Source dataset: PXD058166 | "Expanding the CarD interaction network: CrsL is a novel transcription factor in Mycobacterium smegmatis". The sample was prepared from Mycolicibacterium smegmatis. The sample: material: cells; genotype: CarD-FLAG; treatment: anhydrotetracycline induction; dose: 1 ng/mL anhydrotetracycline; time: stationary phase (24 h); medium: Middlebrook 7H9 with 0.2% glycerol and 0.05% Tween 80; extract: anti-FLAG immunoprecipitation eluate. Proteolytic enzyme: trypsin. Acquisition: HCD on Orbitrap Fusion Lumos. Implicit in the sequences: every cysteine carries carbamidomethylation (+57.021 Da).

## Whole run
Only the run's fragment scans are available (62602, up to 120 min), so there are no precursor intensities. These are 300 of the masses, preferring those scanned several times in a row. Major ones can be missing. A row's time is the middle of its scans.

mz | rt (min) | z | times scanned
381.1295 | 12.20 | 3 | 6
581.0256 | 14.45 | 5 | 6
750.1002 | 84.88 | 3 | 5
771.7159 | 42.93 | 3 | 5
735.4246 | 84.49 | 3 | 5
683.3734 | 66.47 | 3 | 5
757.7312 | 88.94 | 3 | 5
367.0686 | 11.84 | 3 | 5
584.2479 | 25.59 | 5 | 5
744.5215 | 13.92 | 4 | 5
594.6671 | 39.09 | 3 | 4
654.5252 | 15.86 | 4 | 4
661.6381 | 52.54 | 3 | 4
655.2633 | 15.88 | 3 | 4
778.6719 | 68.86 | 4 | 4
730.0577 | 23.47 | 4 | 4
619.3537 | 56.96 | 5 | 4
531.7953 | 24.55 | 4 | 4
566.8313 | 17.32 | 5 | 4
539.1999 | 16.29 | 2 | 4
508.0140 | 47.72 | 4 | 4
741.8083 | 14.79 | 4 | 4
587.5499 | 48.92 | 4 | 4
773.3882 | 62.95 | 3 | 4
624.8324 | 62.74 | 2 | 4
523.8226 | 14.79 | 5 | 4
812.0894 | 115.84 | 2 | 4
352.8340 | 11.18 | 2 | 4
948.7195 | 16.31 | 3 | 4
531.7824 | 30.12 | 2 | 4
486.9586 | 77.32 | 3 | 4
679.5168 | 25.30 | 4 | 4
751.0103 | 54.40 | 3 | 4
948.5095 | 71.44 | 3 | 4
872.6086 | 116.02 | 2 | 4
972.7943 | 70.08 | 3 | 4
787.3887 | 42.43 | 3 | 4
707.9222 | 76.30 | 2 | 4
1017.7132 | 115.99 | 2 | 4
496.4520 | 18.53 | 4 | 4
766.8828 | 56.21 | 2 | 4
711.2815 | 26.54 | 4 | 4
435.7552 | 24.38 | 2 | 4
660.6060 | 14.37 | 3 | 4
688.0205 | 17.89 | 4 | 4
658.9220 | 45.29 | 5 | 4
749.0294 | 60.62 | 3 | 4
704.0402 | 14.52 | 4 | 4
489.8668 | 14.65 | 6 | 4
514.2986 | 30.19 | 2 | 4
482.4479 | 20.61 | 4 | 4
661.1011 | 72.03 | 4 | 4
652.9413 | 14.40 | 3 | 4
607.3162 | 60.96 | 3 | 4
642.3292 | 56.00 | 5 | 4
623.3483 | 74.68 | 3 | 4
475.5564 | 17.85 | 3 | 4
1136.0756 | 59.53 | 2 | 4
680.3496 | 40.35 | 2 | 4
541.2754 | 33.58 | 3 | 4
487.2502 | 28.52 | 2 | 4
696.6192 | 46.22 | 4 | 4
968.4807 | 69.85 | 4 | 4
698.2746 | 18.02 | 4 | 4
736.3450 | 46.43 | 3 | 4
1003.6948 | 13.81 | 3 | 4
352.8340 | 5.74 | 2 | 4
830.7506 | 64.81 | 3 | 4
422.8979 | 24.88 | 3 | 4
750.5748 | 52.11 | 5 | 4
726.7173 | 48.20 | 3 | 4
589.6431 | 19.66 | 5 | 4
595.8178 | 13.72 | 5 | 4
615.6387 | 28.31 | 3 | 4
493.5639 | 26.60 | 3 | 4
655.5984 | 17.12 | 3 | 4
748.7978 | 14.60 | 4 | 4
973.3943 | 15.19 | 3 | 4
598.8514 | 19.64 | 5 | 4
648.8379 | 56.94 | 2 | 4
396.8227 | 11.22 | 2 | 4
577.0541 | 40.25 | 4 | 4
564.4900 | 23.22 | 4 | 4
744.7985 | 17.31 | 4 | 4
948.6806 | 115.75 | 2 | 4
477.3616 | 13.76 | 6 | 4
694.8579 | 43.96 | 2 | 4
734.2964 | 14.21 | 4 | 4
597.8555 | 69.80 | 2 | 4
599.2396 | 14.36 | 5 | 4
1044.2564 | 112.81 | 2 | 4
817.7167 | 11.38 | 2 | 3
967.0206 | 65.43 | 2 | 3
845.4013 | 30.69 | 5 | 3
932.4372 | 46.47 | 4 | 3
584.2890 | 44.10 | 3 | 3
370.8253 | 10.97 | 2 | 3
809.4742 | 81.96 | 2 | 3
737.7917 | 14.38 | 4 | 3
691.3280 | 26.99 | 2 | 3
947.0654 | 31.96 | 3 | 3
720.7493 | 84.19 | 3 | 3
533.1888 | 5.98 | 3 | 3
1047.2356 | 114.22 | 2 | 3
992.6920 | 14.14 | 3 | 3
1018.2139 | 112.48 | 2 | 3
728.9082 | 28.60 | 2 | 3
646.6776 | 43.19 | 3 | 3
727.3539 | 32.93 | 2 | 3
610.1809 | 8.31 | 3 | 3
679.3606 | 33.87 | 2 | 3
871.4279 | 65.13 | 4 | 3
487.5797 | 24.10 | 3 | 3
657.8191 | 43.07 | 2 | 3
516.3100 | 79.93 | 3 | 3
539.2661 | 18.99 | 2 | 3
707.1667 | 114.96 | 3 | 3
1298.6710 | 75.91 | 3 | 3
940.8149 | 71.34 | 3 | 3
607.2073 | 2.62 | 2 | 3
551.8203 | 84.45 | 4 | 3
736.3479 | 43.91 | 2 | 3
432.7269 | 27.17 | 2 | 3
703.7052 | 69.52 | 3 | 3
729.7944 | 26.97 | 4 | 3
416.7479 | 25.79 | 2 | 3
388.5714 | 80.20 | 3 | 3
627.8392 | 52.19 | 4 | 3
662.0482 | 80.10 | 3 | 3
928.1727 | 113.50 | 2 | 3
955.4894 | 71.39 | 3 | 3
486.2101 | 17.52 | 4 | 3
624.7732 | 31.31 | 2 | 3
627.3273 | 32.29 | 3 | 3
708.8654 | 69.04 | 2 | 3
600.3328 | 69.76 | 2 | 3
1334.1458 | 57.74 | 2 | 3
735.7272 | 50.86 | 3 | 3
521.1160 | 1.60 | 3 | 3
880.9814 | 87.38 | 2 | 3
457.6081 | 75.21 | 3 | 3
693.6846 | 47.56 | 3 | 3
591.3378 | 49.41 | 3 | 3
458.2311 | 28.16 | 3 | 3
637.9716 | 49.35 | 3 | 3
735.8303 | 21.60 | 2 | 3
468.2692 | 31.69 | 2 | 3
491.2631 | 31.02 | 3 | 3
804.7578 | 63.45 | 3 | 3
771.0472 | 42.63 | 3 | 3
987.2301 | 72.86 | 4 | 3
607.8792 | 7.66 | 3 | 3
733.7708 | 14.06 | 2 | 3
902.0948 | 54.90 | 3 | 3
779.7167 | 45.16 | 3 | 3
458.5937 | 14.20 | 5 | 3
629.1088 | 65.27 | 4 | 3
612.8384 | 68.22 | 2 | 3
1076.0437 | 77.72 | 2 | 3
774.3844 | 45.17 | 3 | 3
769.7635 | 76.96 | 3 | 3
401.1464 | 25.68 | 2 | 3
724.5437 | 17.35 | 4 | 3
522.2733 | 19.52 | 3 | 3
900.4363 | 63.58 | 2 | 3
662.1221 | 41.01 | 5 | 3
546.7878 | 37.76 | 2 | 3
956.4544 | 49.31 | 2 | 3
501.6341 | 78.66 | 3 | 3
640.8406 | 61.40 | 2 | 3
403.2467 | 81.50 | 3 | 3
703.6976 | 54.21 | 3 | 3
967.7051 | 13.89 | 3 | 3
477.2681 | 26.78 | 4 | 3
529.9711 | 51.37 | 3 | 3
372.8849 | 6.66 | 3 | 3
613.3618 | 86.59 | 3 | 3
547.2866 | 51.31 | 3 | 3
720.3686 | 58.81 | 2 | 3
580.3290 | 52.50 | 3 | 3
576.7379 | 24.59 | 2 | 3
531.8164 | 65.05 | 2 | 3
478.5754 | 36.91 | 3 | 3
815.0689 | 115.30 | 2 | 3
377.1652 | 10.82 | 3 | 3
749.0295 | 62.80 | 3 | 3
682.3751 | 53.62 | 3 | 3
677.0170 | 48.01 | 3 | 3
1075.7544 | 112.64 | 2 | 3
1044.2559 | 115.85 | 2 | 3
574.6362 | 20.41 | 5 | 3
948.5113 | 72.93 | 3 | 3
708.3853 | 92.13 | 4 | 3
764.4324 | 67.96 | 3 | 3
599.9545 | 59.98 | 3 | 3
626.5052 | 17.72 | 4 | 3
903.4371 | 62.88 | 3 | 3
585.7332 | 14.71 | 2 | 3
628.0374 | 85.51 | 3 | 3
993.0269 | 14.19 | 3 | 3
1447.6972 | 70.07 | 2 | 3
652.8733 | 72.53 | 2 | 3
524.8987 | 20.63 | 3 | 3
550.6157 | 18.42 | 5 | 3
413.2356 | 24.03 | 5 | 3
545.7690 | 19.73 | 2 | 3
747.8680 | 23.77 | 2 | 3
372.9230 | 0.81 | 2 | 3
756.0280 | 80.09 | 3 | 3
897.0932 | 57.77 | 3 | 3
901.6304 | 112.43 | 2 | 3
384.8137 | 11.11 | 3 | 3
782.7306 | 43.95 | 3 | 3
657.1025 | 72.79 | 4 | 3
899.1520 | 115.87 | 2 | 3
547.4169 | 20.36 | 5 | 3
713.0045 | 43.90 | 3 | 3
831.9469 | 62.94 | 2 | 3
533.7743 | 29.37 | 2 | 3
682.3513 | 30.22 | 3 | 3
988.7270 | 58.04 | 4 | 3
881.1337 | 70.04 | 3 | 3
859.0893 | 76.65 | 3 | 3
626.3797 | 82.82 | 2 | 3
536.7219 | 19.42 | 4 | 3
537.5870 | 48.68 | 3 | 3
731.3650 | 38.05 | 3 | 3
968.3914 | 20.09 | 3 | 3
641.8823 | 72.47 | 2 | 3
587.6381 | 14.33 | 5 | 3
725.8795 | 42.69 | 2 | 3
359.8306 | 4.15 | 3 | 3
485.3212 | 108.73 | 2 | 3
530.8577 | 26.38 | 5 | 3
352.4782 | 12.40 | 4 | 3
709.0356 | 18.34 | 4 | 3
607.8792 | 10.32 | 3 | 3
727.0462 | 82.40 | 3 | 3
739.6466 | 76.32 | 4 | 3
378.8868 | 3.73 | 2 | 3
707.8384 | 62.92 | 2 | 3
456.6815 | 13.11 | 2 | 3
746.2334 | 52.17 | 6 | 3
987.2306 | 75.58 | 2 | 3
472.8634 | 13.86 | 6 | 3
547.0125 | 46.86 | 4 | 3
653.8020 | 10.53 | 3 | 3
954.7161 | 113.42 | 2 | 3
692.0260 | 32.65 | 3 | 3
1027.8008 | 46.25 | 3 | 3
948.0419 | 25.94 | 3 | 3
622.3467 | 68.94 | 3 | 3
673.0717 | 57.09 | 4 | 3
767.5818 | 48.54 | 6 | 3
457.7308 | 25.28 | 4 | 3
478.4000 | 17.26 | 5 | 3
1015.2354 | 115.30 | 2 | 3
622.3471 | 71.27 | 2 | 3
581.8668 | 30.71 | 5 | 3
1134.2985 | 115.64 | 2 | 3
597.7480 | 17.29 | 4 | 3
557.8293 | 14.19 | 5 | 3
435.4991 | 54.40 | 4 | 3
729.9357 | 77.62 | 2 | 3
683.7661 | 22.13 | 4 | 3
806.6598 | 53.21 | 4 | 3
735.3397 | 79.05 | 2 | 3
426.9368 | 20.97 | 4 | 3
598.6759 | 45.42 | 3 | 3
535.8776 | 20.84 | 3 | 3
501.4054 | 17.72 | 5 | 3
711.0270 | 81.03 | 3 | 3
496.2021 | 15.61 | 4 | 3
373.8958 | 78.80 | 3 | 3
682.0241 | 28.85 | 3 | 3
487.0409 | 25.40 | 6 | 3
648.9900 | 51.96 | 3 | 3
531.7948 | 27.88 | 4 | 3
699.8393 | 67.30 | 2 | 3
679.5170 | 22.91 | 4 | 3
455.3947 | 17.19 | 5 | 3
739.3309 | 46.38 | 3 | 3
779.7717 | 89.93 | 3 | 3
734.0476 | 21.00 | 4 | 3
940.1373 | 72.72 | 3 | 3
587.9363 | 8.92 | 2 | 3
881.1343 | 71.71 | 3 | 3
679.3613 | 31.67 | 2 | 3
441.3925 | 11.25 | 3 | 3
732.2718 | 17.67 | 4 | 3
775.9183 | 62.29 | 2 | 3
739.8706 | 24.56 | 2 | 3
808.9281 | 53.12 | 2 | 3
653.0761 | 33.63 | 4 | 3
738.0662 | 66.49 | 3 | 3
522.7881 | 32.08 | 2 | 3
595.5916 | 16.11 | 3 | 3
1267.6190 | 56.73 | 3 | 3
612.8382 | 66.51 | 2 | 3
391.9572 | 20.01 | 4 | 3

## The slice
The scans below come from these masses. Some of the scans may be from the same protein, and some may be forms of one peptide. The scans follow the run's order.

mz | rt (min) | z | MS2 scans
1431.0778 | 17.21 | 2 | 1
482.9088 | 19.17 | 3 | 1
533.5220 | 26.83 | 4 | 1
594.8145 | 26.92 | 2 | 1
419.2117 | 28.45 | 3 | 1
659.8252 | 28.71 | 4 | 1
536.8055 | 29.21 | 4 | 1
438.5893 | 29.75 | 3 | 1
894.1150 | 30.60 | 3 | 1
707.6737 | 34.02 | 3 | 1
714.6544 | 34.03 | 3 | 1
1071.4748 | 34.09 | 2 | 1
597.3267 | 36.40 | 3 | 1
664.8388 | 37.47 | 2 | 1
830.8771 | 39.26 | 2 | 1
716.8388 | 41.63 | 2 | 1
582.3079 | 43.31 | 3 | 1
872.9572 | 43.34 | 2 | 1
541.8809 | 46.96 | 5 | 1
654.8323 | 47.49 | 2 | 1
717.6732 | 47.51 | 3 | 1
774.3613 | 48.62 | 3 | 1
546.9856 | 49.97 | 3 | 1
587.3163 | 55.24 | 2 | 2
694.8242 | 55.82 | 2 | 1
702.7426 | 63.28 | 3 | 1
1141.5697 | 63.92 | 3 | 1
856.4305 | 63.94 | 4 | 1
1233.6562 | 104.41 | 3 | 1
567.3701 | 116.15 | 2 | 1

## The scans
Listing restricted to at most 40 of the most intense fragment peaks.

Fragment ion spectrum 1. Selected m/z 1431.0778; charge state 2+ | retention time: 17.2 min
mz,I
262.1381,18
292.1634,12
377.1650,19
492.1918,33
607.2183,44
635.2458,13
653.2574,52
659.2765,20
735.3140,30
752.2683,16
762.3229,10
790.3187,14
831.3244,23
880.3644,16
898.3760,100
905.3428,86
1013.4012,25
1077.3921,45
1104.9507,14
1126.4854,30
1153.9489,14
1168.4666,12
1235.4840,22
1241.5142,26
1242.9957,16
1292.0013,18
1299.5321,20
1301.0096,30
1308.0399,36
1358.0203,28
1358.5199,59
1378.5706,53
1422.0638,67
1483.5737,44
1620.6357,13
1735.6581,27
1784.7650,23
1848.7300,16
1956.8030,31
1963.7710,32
Fragment matches: no assignments
First choice: no reliable match

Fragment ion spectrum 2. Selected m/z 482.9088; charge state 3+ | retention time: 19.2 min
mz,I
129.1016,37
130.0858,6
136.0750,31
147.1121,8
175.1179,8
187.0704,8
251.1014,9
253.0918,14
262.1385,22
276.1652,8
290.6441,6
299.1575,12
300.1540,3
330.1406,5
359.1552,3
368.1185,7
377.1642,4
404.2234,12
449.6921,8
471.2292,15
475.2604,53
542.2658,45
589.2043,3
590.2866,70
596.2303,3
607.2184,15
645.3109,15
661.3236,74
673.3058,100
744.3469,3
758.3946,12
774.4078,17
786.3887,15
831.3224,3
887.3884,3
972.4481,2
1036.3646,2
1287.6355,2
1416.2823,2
Fragment matches: {"175.1179": "y1+", "276.1652": "y2+", "404.2234": "y3+", "475.2604": "y4+", "590.2866": "y5+", "661.3236": "y6+", "774.4078": "y7+", "471.2292": "b4+", "542.2658": "b5+", "673.3058": "b6+", "786.3887": "b7+", "972.4481": "b9+", "645.3109": "a6+", "758.3946": "a7+", "187.0704": "internal AD", "300.1540": "internal LAD"}
First choice: QRADAMLADAQTR - confident
From: Cell wall synthesis protein Wag31 (wag31, A0R006)

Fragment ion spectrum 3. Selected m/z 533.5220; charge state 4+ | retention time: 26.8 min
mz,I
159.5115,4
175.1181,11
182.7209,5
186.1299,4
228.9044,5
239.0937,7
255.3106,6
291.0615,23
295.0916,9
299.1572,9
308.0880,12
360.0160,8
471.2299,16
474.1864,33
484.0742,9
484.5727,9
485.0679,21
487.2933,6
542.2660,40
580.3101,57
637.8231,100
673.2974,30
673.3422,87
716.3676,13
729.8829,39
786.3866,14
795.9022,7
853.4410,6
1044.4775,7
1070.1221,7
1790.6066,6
Compared with scan 2, this peptide measures about 684.35 Da heavier. The peaks in common include scan 2's b4+, b5+, b7+ and y1+.
Fragment matches: {"175.1181": "y1+", "487.2933": "y4+", "580.3101": "y10++", "637.8231": "y11++", "673.3422": "y12++", "729.8829": "y13++", "471.2299": "b4+", "542.2660": "b5+", "786.3866": "b7+"}
First choice: QRADAMLADAQTRSEAQLR - probable
From: Cell wall synthesis protein Wag31 (wag31, A0R006)

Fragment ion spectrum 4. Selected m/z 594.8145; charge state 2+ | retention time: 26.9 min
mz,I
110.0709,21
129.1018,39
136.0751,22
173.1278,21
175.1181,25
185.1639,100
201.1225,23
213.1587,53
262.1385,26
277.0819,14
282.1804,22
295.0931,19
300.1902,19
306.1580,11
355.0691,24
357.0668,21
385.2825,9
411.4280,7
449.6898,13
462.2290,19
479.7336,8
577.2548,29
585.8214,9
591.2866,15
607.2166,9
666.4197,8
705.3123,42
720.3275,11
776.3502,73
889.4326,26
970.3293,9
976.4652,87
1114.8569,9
Fragment matches: {"175.1181": "y1+", "462.2290": "y4+", "577.2548": "y5+", "705.3123": "y6+", "776.3502": "y7+", "889.4326": "y8+", "976.4652": "y9+", "213.1587": "b2+", "300.1902": "b3+", "479.7336": "y9-H2O++", "282.1804": "b3-H2O+", "185.1639": "a2+", "173.1278": "internal LS-CO", "201.1225": "internal LS"}
First choice: VLSLAQDTADR - confident
From: Cell wall synthesis protein Wag31 (wag31, A0R006)

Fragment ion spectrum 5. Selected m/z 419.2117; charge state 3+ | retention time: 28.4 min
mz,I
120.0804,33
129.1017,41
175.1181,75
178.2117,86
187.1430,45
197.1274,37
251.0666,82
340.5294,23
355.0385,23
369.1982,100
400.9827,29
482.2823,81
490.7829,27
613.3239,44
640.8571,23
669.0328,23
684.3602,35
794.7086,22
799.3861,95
Fragment matches: {"175.1181": "y1+", "369.1982": "y3+", "482.2823": "y4+", "613.3239": "y5+", "684.3602": "y6+", "799.3861": "y7+"}
First choice: GANTLDAMIGHR - confident
From: Cobalamin biosynthesis protein CobD (cobD, A0R0A0)

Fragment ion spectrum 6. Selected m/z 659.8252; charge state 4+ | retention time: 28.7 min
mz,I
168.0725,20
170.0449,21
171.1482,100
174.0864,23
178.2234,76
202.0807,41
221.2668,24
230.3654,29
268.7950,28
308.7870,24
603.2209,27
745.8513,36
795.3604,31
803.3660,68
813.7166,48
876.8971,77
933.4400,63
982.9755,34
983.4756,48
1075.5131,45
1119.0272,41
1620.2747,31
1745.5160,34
Fragment matches: {"745.8513": "y13++", "803.3660": "y14++", "876.8971": "y15++", "933.4400": "y16++", "982.9755": "y17++", "1119.0272": "y20++", "171.1482": "a2+", "174.0864": "internal NS-CO", "202.0807": "internal NS", "983.4756": "y17++ 13C"}
First choice: VVNSSGQVLFDASKEDNGEERIDK - probable
From: Penicillin-binding protein 1A (ponA1, A0R7G2)

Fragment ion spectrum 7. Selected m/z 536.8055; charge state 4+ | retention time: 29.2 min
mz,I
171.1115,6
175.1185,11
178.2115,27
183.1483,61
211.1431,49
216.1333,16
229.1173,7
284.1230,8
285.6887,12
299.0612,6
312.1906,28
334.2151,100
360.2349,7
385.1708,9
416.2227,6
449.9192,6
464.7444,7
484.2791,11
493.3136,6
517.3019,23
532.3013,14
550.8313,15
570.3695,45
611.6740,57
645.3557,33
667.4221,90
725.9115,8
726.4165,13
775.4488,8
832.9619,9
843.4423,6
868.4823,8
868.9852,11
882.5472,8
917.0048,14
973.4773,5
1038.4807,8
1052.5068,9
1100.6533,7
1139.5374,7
Fragment matches: {"175.1185": "y1+", "360.2349": "y3+", "570.3695": "y5+", "285.6887": "y5++", "667.4221": "y6+", "334.2151": "y6++", "882.5472": "y8+", "1100.6533": "y10+", "550.8313": "y10++", "725.9115": "y13++", "484.2791": "y13+++", "775.4488": "y14++", "517.3019": "y14+++", "832.9619": "y15++", "868.4823": "y16++", "917.0048": "y17++", "611.6740": "y17+++", "645.3557": "y18+++", "211.1431": "b2+", "312.1906": "b3+", "416.2227": "b8++", "183.1483": "a2+", "532.3013": "p-H2O++++", "171.1115": "internal VA", "216.1333": "internal SK", "284.1230": "internal PAD", "385.1708": "internal TPAD", "493.3136": "internal PPIGK", "726.4165": "y13++ 13C", "868.9852": "y16++ 13C"}
First choice: PLTPADVHNVAFSKPPIGKR - confident
From: Cell wall synthesis protein Wag31 (wag31, A0R006)

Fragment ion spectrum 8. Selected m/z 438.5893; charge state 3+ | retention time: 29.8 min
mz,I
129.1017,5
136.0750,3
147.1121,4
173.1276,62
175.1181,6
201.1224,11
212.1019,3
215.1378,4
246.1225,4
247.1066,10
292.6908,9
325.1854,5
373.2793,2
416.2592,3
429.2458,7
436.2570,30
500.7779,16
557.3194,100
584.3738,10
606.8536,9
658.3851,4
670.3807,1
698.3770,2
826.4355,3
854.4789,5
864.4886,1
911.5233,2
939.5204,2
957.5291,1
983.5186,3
Fragment matches: {"175.1181": "y1+", "416.2592": "y3+", "658.3851": "y5+", "436.2570": "y7++", "500.7779": "y8++", "557.3194": "y9++", "606.8536": "y10++", "201.1224": "b2+", "854.4789": "y7-NH3+", "983.5186": "y8-NH3+", "173.1276": "a2+"}
First choice: TVLEGRLEQLR - confident
From: Cell wall synthesis protein Wag31 (wag31, A0R006)

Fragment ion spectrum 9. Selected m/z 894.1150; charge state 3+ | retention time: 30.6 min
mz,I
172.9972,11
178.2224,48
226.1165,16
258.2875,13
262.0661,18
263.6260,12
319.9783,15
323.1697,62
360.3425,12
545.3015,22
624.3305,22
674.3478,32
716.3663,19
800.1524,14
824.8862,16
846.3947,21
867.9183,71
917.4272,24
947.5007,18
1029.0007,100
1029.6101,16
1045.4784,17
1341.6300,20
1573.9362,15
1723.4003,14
Fragment matches: {"545.3015": "y5+", "674.3478": "y6+", "846.3947": "y8+", "917.4272": "y9+", "1045.4784": "y10+", "1341.6300": "y13+", "867.9183": "y17++", "1029.0007": "y20++", "624.3305": "b6+", "226.1165": "internal PQ", "323.1697": "internal PPQ"}
First choice: ISTPPQPPQPPQAPAQQAGDEPATTR - probable
From: Trehalose monomycolate exporter MmpL3 (mmpL3, A0QP27)

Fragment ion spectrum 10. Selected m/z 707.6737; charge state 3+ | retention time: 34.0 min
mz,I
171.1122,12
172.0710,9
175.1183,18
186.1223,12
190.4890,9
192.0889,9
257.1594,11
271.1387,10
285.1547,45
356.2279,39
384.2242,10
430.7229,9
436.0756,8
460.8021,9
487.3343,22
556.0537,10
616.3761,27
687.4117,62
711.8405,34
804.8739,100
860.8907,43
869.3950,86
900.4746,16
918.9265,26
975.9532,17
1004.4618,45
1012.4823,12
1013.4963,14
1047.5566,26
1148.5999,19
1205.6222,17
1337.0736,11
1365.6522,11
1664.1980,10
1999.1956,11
Fragment matches: {"175.1183": "y1+", "487.3343": "y4+", "616.3761": "y5+", "687.4117": "y6+", "1047.5566": "y9+", "1148.5999": "y10+", "1205.6222": "y11+", "1365.6522": "y12+", "711.8405": "y13++", "804.8739": "y15++", "869.3950": "y16++", "918.9265": "y17++", "975.9532": "y18++", "1004.4618": "y19++", "171.1122": "b2+", "285.1547": "b3+", "384.2242": "b4+", "257.1594": "a3+", "356.2279": "a4+", "172.0710": "internal GN", "271.1387": "internal GNV"}
First choice: IGNVEGEGCGTCSIAEALKR - confident
From: Penicillin-binding protein 1A (ponA1, A0R7G2)

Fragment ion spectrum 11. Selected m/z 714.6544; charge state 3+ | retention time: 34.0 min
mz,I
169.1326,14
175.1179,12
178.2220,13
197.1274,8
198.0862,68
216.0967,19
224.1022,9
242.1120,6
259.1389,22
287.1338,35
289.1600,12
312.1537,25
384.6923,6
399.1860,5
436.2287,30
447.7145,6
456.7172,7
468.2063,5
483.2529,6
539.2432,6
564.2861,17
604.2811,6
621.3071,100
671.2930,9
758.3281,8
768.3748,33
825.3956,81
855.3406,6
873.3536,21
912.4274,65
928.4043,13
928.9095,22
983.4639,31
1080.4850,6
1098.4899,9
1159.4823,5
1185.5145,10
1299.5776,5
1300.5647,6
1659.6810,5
Fragment matches: {"175.1179": "y1+", "289.1600": "y2+", "436.2287": "y3+", "564.2861": "y4+", "621.3071": "y5+", "768.3748": "y6+", "384.6923": "y6++", "825.3956": "y7+", "912.4274": "y8+", "456.7172": "y8++", "983.4639": "y9+", "1098.4899": "y10+", "1185.5145": "y11+", "1659.6810": "y16+", "928.4043": "y18++", "216.0967": "b3+", "287.1338": "b4+", "483.2529": "b6+", "1159.4823": "b13+", "604.2811": "y5-NH3+", "447.7145": "y8-H2O++", "1080.4850": "y10-H2O+", "198.0862": "b3-H2O+", "259.1389": "a4+", "169.1326": "internal PV-CO", "197.1274": "internal PV", "312.1537": "internal PVD", "399.1860": "internal PVDS", "928.9095": "y18++ 13C"}
First choice: GSAAPVDSSANSDASGFGQFNR - confident
From: Cell wall synthesis protein Wag31 (wag31, A0R006)

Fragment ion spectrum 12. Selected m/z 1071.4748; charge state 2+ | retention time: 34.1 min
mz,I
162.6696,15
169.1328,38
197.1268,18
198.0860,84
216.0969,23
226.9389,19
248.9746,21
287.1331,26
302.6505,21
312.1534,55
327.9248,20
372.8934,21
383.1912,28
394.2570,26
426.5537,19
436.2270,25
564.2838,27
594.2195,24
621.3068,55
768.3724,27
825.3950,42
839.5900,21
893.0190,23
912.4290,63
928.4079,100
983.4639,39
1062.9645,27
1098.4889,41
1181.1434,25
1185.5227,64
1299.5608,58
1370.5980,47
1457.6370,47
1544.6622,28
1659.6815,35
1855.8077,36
The same neutral mass as scan 11, at another charge and at about the same time. Shared peaks include that scan's y6+, y7+, y8+, y9+, y10+, y11+, y16+ and y18++.
Fragment matches: {"436.2270": "y3+", "564.2838": "y4+", "621.3068": "y5+", "768.3724": "y6+", "825.3950": "y7+", "912.4290": "y8+", "983.4639": "y9+", "1098.4889": "y10+", "1185.5227": "y11+", "1299.5608": "y12+", "1370.5980": "y13+", "1457.6370": "y14+", "1544.6622": "y15+", "1659.6815": "y16+", "1855.8077": "y18+", "928.4079": "y18++", "216.0969": "b3+", "287.1331": "b4+", "198.0860": "b3-H2O+", "1062.9645": "p-NH3++", "169.1328": "internal PV-CO", "197.1268": "internal PV", "312.1534": "internal PVD", "383.1912": "internal APVD"}
First choice: GSAAPVDSSANSDASGFGQFNR - confident
From: Cell wall synthesis protein Wag31 (wag31, A0R006)

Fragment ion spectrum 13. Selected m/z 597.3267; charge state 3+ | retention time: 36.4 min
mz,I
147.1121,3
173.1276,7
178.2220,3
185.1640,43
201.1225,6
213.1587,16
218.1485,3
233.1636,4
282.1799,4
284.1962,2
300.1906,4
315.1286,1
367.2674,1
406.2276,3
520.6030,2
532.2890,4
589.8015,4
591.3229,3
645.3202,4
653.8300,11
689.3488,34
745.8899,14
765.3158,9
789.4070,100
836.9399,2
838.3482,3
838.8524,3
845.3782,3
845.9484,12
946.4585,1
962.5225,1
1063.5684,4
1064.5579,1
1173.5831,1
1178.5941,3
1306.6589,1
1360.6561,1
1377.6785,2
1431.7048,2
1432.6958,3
Against scan 4, this peptide measures about 601.34 Da heavier. The peaks in common include that scan's b2+ and b3+. Moved by the same mass: that scan's y4+ to 1063.5684 (y10+ here), y5+ to 1178.5941 (y11+ here), y6+ to 1306.6589 (y12+ here), y7+ to 1377.6785 (y13+ here).
Fragment matches: {"147.1121": "y1+", "218.1485": "y2+", "406.2276": "y4+", "962.5225": "y9+", "1063.5684": "y10+", "532.2890": "y10++", "1178.5941": "y11+", "589.8015": "y11++", "1306.6589": "y12+", "653.8300": "y12++", "1377.6785": "y13+", "689.3488": "y13++", "745.8899": "y14++", "789.4070": "y15++", "845.9484": "y16++", "213.1587": "b2+", "300.1906": "b3+", "201.1225": "y2-NH3+", "645.3202": "y12-NH3++", "1360.6561": "y13-NH3+", "836.9399": "y16-H2O++", "282.1799": "b3-H2O+", "185.1640": "a2+", "591.3229": "p-H2O+++", "315.1286": "internal AQD"}
First choice: VLSLAQDTADRLTSTAK - confident
From: Cell wall synthesis protein Wag31 (wag31, A0R006)

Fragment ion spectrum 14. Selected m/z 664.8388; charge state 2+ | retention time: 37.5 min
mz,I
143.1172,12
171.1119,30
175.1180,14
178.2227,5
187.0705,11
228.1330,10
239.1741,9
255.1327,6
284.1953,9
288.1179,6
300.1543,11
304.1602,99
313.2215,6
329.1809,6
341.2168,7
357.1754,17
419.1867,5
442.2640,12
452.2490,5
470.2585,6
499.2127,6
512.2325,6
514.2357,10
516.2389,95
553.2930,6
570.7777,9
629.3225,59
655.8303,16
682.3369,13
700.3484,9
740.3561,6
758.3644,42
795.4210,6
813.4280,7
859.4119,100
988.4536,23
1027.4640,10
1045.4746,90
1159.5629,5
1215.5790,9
Fragment matches: {"175.1180": "y1+", "304.1602": "y2+", "419.1867": "y3+", "516.2389": "y4+", "629.3225": "y5+", "758.3644": "y6+", "859.4119": "y7+", "988.4536": "y8+", "1045.4746": "y9+", "1215.5790": "y11+", "171.1119": "b2+", "284.1953": "b3+", "341.2168": "b4+", "470.2585": "b5+", "700.3484": "b7+", "813.4280": "b8+", "499.2127": "y4-NH3+", "740.3561": "y6-H2O+", "1027.4640": "y9-H2O+", "514.2357": "y9-H2O++", "570.7777": "y10-H2O++", "452.2490": "b5-H2O+", "553.2930": "b6-H2O+", "682.3369": "b7-H2O+", "795.4210": "b8-H2O+", "143.1172": "a2+", "313.2215": "a4+", "442.2640": "a5+", "655.8303": "p-H2O++", "187.0705": "internal GE", "228.1330": "internal GLG", "288.1179": "internal GET", "300.1543": "internal LGE", "357.1754": "internal GLGE"}
First choice: LGLGETELPDER - confident
From: Trehalose monomycolate exporter MmpL3 (mmpL3, A0QP27)

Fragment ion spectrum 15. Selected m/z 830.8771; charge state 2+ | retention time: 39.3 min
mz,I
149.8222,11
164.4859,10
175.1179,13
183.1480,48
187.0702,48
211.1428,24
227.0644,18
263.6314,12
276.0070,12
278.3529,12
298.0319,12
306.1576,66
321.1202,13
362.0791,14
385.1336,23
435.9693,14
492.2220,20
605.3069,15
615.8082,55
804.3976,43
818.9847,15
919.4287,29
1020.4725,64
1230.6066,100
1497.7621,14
Fragment matches: {"175.1179": "y1+", "306.1576": "y2+", "492.2220": "y4+", "605.3069": "y5+", "804.3976": "y7+", "919.4287": "y8+", "1020.4725": "y9+", "1230.6066": "y11+", "615.8082": "y11++", "227.0644": "b2-H2O+", "183.1480": "internal PI-CO", "187.0702": "internal GE", "211.1428": "internal PI"}
First choice: EDGEPITDAQIADMR - confident
From: Trehalose monomycolate exporter MmpL3 (mmpL3, A0QP27)

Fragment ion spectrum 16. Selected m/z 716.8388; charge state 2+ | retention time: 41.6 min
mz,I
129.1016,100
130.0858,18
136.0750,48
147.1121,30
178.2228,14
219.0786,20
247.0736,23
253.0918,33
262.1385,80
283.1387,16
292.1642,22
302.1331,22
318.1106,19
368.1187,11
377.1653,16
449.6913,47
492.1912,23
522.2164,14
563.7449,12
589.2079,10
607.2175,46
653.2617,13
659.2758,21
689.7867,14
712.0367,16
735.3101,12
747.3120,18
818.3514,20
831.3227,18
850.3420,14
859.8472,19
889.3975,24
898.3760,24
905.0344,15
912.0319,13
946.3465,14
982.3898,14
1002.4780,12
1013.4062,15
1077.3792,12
Fragment matches: {"747.3120": "y7+", "818.3514": "y8+", "889.3975": "y9+", "1002.4780": "y10+", "318.1106": "b3+", "898.3760": "b9-H2O+"}
First choice: MADLLAADDVDGAR - probable
From: Cobalamin biosynthesis protein CobD (cobD, A0R0A0)

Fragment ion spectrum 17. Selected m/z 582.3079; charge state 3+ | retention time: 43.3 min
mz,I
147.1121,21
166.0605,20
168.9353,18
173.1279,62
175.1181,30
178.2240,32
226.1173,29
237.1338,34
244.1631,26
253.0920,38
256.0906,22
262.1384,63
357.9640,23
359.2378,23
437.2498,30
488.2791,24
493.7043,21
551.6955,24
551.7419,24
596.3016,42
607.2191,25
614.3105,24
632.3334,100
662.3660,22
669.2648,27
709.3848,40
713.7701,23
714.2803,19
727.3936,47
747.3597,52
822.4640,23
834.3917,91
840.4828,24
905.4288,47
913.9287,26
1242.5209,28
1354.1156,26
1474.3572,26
Fragment matches: {"175.1181": "y1+", "359.2378": "y3+", "488.2791": "y4+", "632.3334": "y6+", "747.3597": "y7+", "834.3917": "y8+", "905.4288": "y9+", "614.3105": "b6+", "727.3936": "b7+", "840.4828": "b8+", "596.3016": "b6-H2O+", "709.3848": "b7-H2O+", "822.4640": "b8-H2O+", "226.1173": "internal PQ"}
First choice: TPQVSTILASDGSEIAR - confident
From: Penicillin-binding protein 1A (ponA1, A0R7G2)

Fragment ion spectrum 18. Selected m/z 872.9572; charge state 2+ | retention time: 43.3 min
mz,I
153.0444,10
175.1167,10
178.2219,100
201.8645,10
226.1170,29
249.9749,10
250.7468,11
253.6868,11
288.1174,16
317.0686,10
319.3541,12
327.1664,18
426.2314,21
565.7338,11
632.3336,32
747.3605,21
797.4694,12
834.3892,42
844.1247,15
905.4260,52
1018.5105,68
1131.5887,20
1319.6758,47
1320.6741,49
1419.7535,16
The same neutral mass as scan 17, at another charge and at about the same time. The peaks in common include scan 17's y1+, y6+, y7+, y8+ and y9+.
Fragment matches: {"175.1167": "y1+", "632.3336": "y6+", "747.3605": "y7+", "834.3892": "y8+", "905.4260": "y9+", "1018.5105": "y10+", "1131.5887": "y11+", "1319.6758": "y13+", "327.1664": "b3+", "426.2314": "b4+", "226.1170": "internal PQ", "1320.6741": "y13+ 13C"}
First choice: TPQVSTILASDGSEIAR - confident
From: Penicillin-binding protein 1A (ponA1, A0R7G2)

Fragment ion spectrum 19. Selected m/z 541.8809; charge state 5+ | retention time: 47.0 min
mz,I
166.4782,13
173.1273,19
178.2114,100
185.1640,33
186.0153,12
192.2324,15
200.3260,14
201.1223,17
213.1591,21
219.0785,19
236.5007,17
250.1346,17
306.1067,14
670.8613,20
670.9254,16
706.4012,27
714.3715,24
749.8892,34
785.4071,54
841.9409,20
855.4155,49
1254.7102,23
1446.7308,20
Fragment matches: {"670.8613": "y11++", "714.3715": "y12++", "749.8892": "y13++", "785.4071": "y14++", "841.9409": "y15++", "213.1591": "b2+", "185.1640": "a2+"}
First choice: VLDMASAYATLAASGVYHKPHFVEK - probable
From: Penicillin-binding protein 1A (ponA1, A0R7G2)

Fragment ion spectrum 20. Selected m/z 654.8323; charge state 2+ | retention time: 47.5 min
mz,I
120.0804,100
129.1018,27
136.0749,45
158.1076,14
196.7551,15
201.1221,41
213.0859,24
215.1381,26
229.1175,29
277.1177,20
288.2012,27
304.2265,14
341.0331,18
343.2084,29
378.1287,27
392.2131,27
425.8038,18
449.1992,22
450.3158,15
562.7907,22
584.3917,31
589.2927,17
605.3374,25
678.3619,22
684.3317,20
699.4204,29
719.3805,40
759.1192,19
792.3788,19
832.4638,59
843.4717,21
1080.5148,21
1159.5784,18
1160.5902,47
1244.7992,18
Fragment matches: {"343.2084": "y3+", "605.3374": "y5+", "719.3805": "y6+", "832.4638": "y7+", "378.1287": "b3+", "120.0804": "F immonium", "136.0749": "Y immonium"}
First choice: FDDVLNYVPAR - confident
From: Cobalamin biosynthesis protein CobD (cobD, A0R0A0)

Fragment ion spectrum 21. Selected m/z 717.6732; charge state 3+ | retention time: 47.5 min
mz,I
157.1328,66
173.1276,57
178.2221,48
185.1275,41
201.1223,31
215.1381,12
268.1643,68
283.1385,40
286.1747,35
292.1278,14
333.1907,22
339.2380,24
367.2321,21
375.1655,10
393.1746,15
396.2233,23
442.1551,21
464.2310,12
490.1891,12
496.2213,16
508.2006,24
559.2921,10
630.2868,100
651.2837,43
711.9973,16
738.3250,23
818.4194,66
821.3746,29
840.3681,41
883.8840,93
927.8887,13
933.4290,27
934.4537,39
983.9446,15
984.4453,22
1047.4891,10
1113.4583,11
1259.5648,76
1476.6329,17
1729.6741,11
Fragment matches: {"333.1907": "y2+", "464.2310": "y3+", "818.4194": "y6+", "1047.4891": "y8+", "1259.5648": "y10+", "630.2868": "y10++", "738.3250": "y12++", "840.3681": "y14++", "883.8840": "y15++", "983.9446": "y17++", "185.1275": "b2+", "286.1747": "b3+", "268.1643": "b3-H2O+", "367.2321": "b4-H2O+", "157.1328": "a2+", "711.9973": "p-NH3+++", "173.1276": "internal TV-CO", "201.1223": "internal TV", "215.1381": "internal LT", "292.1278": "internal SGF", "393.1746": "internal SGFT", "442.1551": "internal DPDN", "984.4453": "y17++ 13C"}
First choice: ALTVSGFTDPDNDPEKMWK - confident
From: Trehalose monomycolate exporter MmpL3 (mmpL3, A0QP27)

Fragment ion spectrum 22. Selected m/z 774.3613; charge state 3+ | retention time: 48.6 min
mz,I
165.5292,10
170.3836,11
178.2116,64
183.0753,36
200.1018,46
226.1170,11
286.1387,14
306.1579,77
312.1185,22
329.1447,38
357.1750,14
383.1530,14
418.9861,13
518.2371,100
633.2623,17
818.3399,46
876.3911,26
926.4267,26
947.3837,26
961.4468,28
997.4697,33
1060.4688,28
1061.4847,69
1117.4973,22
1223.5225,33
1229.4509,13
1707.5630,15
Fragment matches: {"306.1579": "y2+", "518.2371": "y4+", "633.2623": "y5+", "818.3399": "y7+", "947.3837": "y8+", "1060.4688": "y9+", "1223.5225": "y10+", "876.3911": "y15++", "961.4468": "y17++", "1061.4847": "y19++", "200.1018": "b2+", "329.1447": "b3+", "183.0753": "b2-NH3+", "312.1185": "b3-NH3+", "383.1530": "b4-NH3+", "286.1387": "internal AVD", "357.1750": "internal AAVD"}
First choice: AQEAAVDAVDKYLEGQDPDMR - confident
From: Penicillin-binding protein 1A (ponA1, A0R7G2)

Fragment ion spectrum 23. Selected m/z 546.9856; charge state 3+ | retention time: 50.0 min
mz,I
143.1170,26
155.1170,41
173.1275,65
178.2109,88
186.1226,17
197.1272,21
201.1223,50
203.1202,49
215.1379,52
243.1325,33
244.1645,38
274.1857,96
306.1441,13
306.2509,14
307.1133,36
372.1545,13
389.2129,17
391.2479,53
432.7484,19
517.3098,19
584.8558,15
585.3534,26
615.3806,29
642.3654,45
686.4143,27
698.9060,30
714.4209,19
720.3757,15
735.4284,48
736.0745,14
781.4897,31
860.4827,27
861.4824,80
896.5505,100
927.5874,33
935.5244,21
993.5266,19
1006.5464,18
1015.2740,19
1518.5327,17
Fragment matches: {"274.1857": "y2+", "389.2129": "y3+", "615.3806": "y5+", "686.4143": "y6+", "896.5505": "y8+", "584.8558": "y11++", "642.3654": "y12++", "698.9060": "y13++", "243.1325": "b2+", "781.4897": "y7-H2O+", "391.2479": "y7-H2O++", "1006.5464": "b10-H2O+", "215.1379": "a2+", "186.1226": "internal GK"}
First choice: ELLDSGKPLALIDVR - confident
From: Probable adenylyltransferase/sulfurtransferase MoeZ (MSMEG_1937, A0QTR5)

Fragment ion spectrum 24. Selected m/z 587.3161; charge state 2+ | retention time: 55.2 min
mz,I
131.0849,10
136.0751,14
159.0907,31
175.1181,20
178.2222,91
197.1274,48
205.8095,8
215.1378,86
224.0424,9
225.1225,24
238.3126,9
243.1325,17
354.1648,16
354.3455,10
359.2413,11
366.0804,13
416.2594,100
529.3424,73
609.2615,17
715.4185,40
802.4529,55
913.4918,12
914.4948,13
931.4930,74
Fragment matches: {"175.1181": "y1+", "359.2413": "y3+", "416.2594": "y4+", "529.3424": "y5+", "715.4185": "y6+", "802.4529": "y7+", "931.4930": "y8+", "243.1325": "b2+", "913.4918": "y8-H2O+", "225.1225": "b2-H2O+", "354.1648": "b3-H2O+", "215.1378": "a2+", "159.0907": "W immonium", "914.4948": "y8-H2O+ 13C"}
First choice: EIESWLGALR - confident
From: Trehalose monomycolate exporter MmpL3 (mmpL3, A0QP27)

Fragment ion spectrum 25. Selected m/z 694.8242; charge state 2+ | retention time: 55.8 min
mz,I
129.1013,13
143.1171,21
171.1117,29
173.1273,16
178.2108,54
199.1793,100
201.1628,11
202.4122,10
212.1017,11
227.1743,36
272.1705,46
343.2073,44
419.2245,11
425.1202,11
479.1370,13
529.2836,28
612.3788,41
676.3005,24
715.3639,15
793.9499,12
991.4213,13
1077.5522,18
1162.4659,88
Fragment matches: {"272.1705": "y2+", "343.2073": "y3+", "529.2836": "y4+", "715.3639": "y5+", "1162.4659": "y9+", "227.1743": "b2+", "199.1793": "a2+", "143.1171": "internal LG-CO", "171.1117": "internal LG"}
First choice: LLGDDCWWAPR - confident
From: Trehalose monomycolate exporter MmpL3 (mmpL3, A0QP27)

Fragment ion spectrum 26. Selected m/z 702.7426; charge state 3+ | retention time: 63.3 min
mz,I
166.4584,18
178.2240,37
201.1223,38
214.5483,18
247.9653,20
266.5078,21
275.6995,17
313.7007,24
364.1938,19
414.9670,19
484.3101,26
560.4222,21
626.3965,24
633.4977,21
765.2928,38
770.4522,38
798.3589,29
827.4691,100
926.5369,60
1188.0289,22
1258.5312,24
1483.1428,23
Fragment matches: {"626.3965": "y6+", "313.7007": "y6++", "770.4522": "y8+", "827.4691": "y9+", "926.5369": "y10+", "201.1223": "b2+", "484.3101": "b5+"}
First choice: VTGLLVAVCAPVVGGSPVAALR - probable
From: Cobalamin biosynthesis protein CobD (cobD, A0R0A0)

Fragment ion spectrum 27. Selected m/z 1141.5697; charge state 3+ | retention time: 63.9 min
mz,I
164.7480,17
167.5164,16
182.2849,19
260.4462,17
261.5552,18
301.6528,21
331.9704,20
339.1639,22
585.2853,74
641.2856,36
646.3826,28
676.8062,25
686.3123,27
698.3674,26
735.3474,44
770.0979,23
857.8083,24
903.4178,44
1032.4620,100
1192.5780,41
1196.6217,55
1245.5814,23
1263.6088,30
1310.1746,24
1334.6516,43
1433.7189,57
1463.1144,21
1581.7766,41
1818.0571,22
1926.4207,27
Fragment matches: {"646.3826": "y6+", "1192.5780": "y11+", "1263.6088": "y12+", "1334.6516": "y13+", "1433.7189": "y14+", "1310.1746": "y25++", "641.2856": "b6+", "903.4178": "b8+", "1032.4620": "b9+", "585.2853": "internal PGTTVE"}
First choice: APQQTDYVEPGTTVELLFVAANDSTEGSNKLK - probable
From: LpqE protein (MSMEI_5918, I7GFE1)

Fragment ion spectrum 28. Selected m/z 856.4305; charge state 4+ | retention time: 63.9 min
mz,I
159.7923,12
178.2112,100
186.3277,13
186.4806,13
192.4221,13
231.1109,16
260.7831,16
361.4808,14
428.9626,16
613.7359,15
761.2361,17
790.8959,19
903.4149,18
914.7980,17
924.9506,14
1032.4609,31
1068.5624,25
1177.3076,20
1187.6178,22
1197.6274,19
Fragment matches: {"790.8959": "y15++", "1068.5624": "y20++", "903.4149": "b8+", "1032.4609": "b9+", "1187.6178": "y23-NH3++"}
First choice: APQQTDYVEPGTTVELLFVAANDSTEGSNKLK - possible
From: LpqE protein (MSMEI_5918, I7GFE1), if the peptide is right

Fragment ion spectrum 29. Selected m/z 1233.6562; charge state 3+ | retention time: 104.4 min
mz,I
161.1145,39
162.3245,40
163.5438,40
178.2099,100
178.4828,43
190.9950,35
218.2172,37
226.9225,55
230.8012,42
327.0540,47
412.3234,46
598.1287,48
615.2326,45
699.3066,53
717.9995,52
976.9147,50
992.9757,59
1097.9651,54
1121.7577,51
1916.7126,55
Fragment matches: no assignments
First choice: no reliable match

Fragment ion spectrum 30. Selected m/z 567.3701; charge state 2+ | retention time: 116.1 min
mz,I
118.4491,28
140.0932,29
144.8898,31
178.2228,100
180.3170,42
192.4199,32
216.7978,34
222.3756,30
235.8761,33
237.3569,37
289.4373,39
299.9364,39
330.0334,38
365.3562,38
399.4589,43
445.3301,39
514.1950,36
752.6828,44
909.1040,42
Fragment matches: no assignments
First choice: no reliable match

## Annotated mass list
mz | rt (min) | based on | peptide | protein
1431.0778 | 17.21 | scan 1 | not assigned | -
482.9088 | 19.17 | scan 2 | QRADAMLADAQTR | wag31
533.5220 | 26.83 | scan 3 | QRADAMLADAQTRSEAQLR | wag31
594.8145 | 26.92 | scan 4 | VLSLAQDTADR | wag31
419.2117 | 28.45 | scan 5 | GANTLDAMIGHR | cobD
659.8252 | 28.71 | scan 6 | VVNSSGQVLFDASKEDNGEERIDK | ponA1
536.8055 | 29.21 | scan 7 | PLTPADVHNVAFSKPPIGKR | wag31
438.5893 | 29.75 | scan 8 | TVLEGRLEQLR | wag31
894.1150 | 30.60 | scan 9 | ISTPPQPPQPPQAPAQQAGDEPATTR | mmpL3
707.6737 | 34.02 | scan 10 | IGNVEGEGCGTCSIAEALKR | ponA1
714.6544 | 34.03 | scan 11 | GSAAPVDSSANSDASGFGQFNR | wag31
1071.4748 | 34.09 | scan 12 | GSAAPVDSSANSDASGFGQFNR | wag31
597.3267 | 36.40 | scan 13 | VLSLAQDTADRLTSTAK | wag31
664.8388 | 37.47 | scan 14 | LGLGETELPDER | mmpL3
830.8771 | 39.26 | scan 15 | EDGEPITDAQIADMR | mmpL3
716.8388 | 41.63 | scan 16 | MADLLAADDVDGAR | cobD
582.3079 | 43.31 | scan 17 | TPQVSTILASDGSEIAR | ponA1
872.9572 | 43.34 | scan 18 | TPQVSTILASDGSEIAR | ponA1
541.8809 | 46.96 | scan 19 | VLDMASAYATLAASGVYHKPHFVEK | ponA1
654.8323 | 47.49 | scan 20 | FDDVLNYVPAR | cobD
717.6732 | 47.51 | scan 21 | ALTVSGFTDPDNDPEKMWK | mmpL3
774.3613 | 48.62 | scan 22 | AQEAAVDAVDKYLEGQDPDMR | ponA1
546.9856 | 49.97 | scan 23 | ELLDSGKPLALIDVR | Probable adenylyltransferase/sulfurtransferase MoeZ (A0QTR5)
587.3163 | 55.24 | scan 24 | EIESWLGALR | mmpL3
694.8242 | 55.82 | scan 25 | LLGDDCWWAPR | mmpL3
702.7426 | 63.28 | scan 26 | VTGLLVAVCAPVVGGSPVAALR | cobD
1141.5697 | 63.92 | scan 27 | APQQTDYVEPGTTVELLFVAANDSTEGSNKLK | LpqE protein (I7GFE1)
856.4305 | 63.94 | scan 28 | APQQTDYVEPGTTVELLFVAANDSTEGSNKLK (uncertain) | LpqE protein (I7GFE1), if the peptide is right
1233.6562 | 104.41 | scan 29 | not assigned | -
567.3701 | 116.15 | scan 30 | not assigned | -

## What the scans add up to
- Scans 2, 3, 4, 7, 8, 11, 12 and 13: 7 peptides of Cell wall synthesis protein Wag31 (wag31, A0R006). These scans cover residues 2-21, 116-132, 166-184, 213-223 and 248-269 of its 272 residues.
- Scans 5, 16, 20 and 26: 4 peptides of Cobalamin biosynthesis protein CobD (cobD, A0R0A0). These scans cover residues 98-111, 166-177 and 191-223 of its 318 residues.
- Scans 6, 10, 17, 18, 19 and 22: 5 peptides of Penicillin-binding protein 1A (ponA1, A0R7G2). These scans cover residues 107-123, 370-390, 459-478 and 540-588 of its 785 residues.
- Scans 9, 14, 15, 21, 24 and 25: 6 peptides of Trehalose monomycolate exporter MmpL3 (mmpL3, A0QP27). These scans cover residues 464-478, 481-499, 730-740, 749-760, 817-842 and 891-900 of its 1013 residues.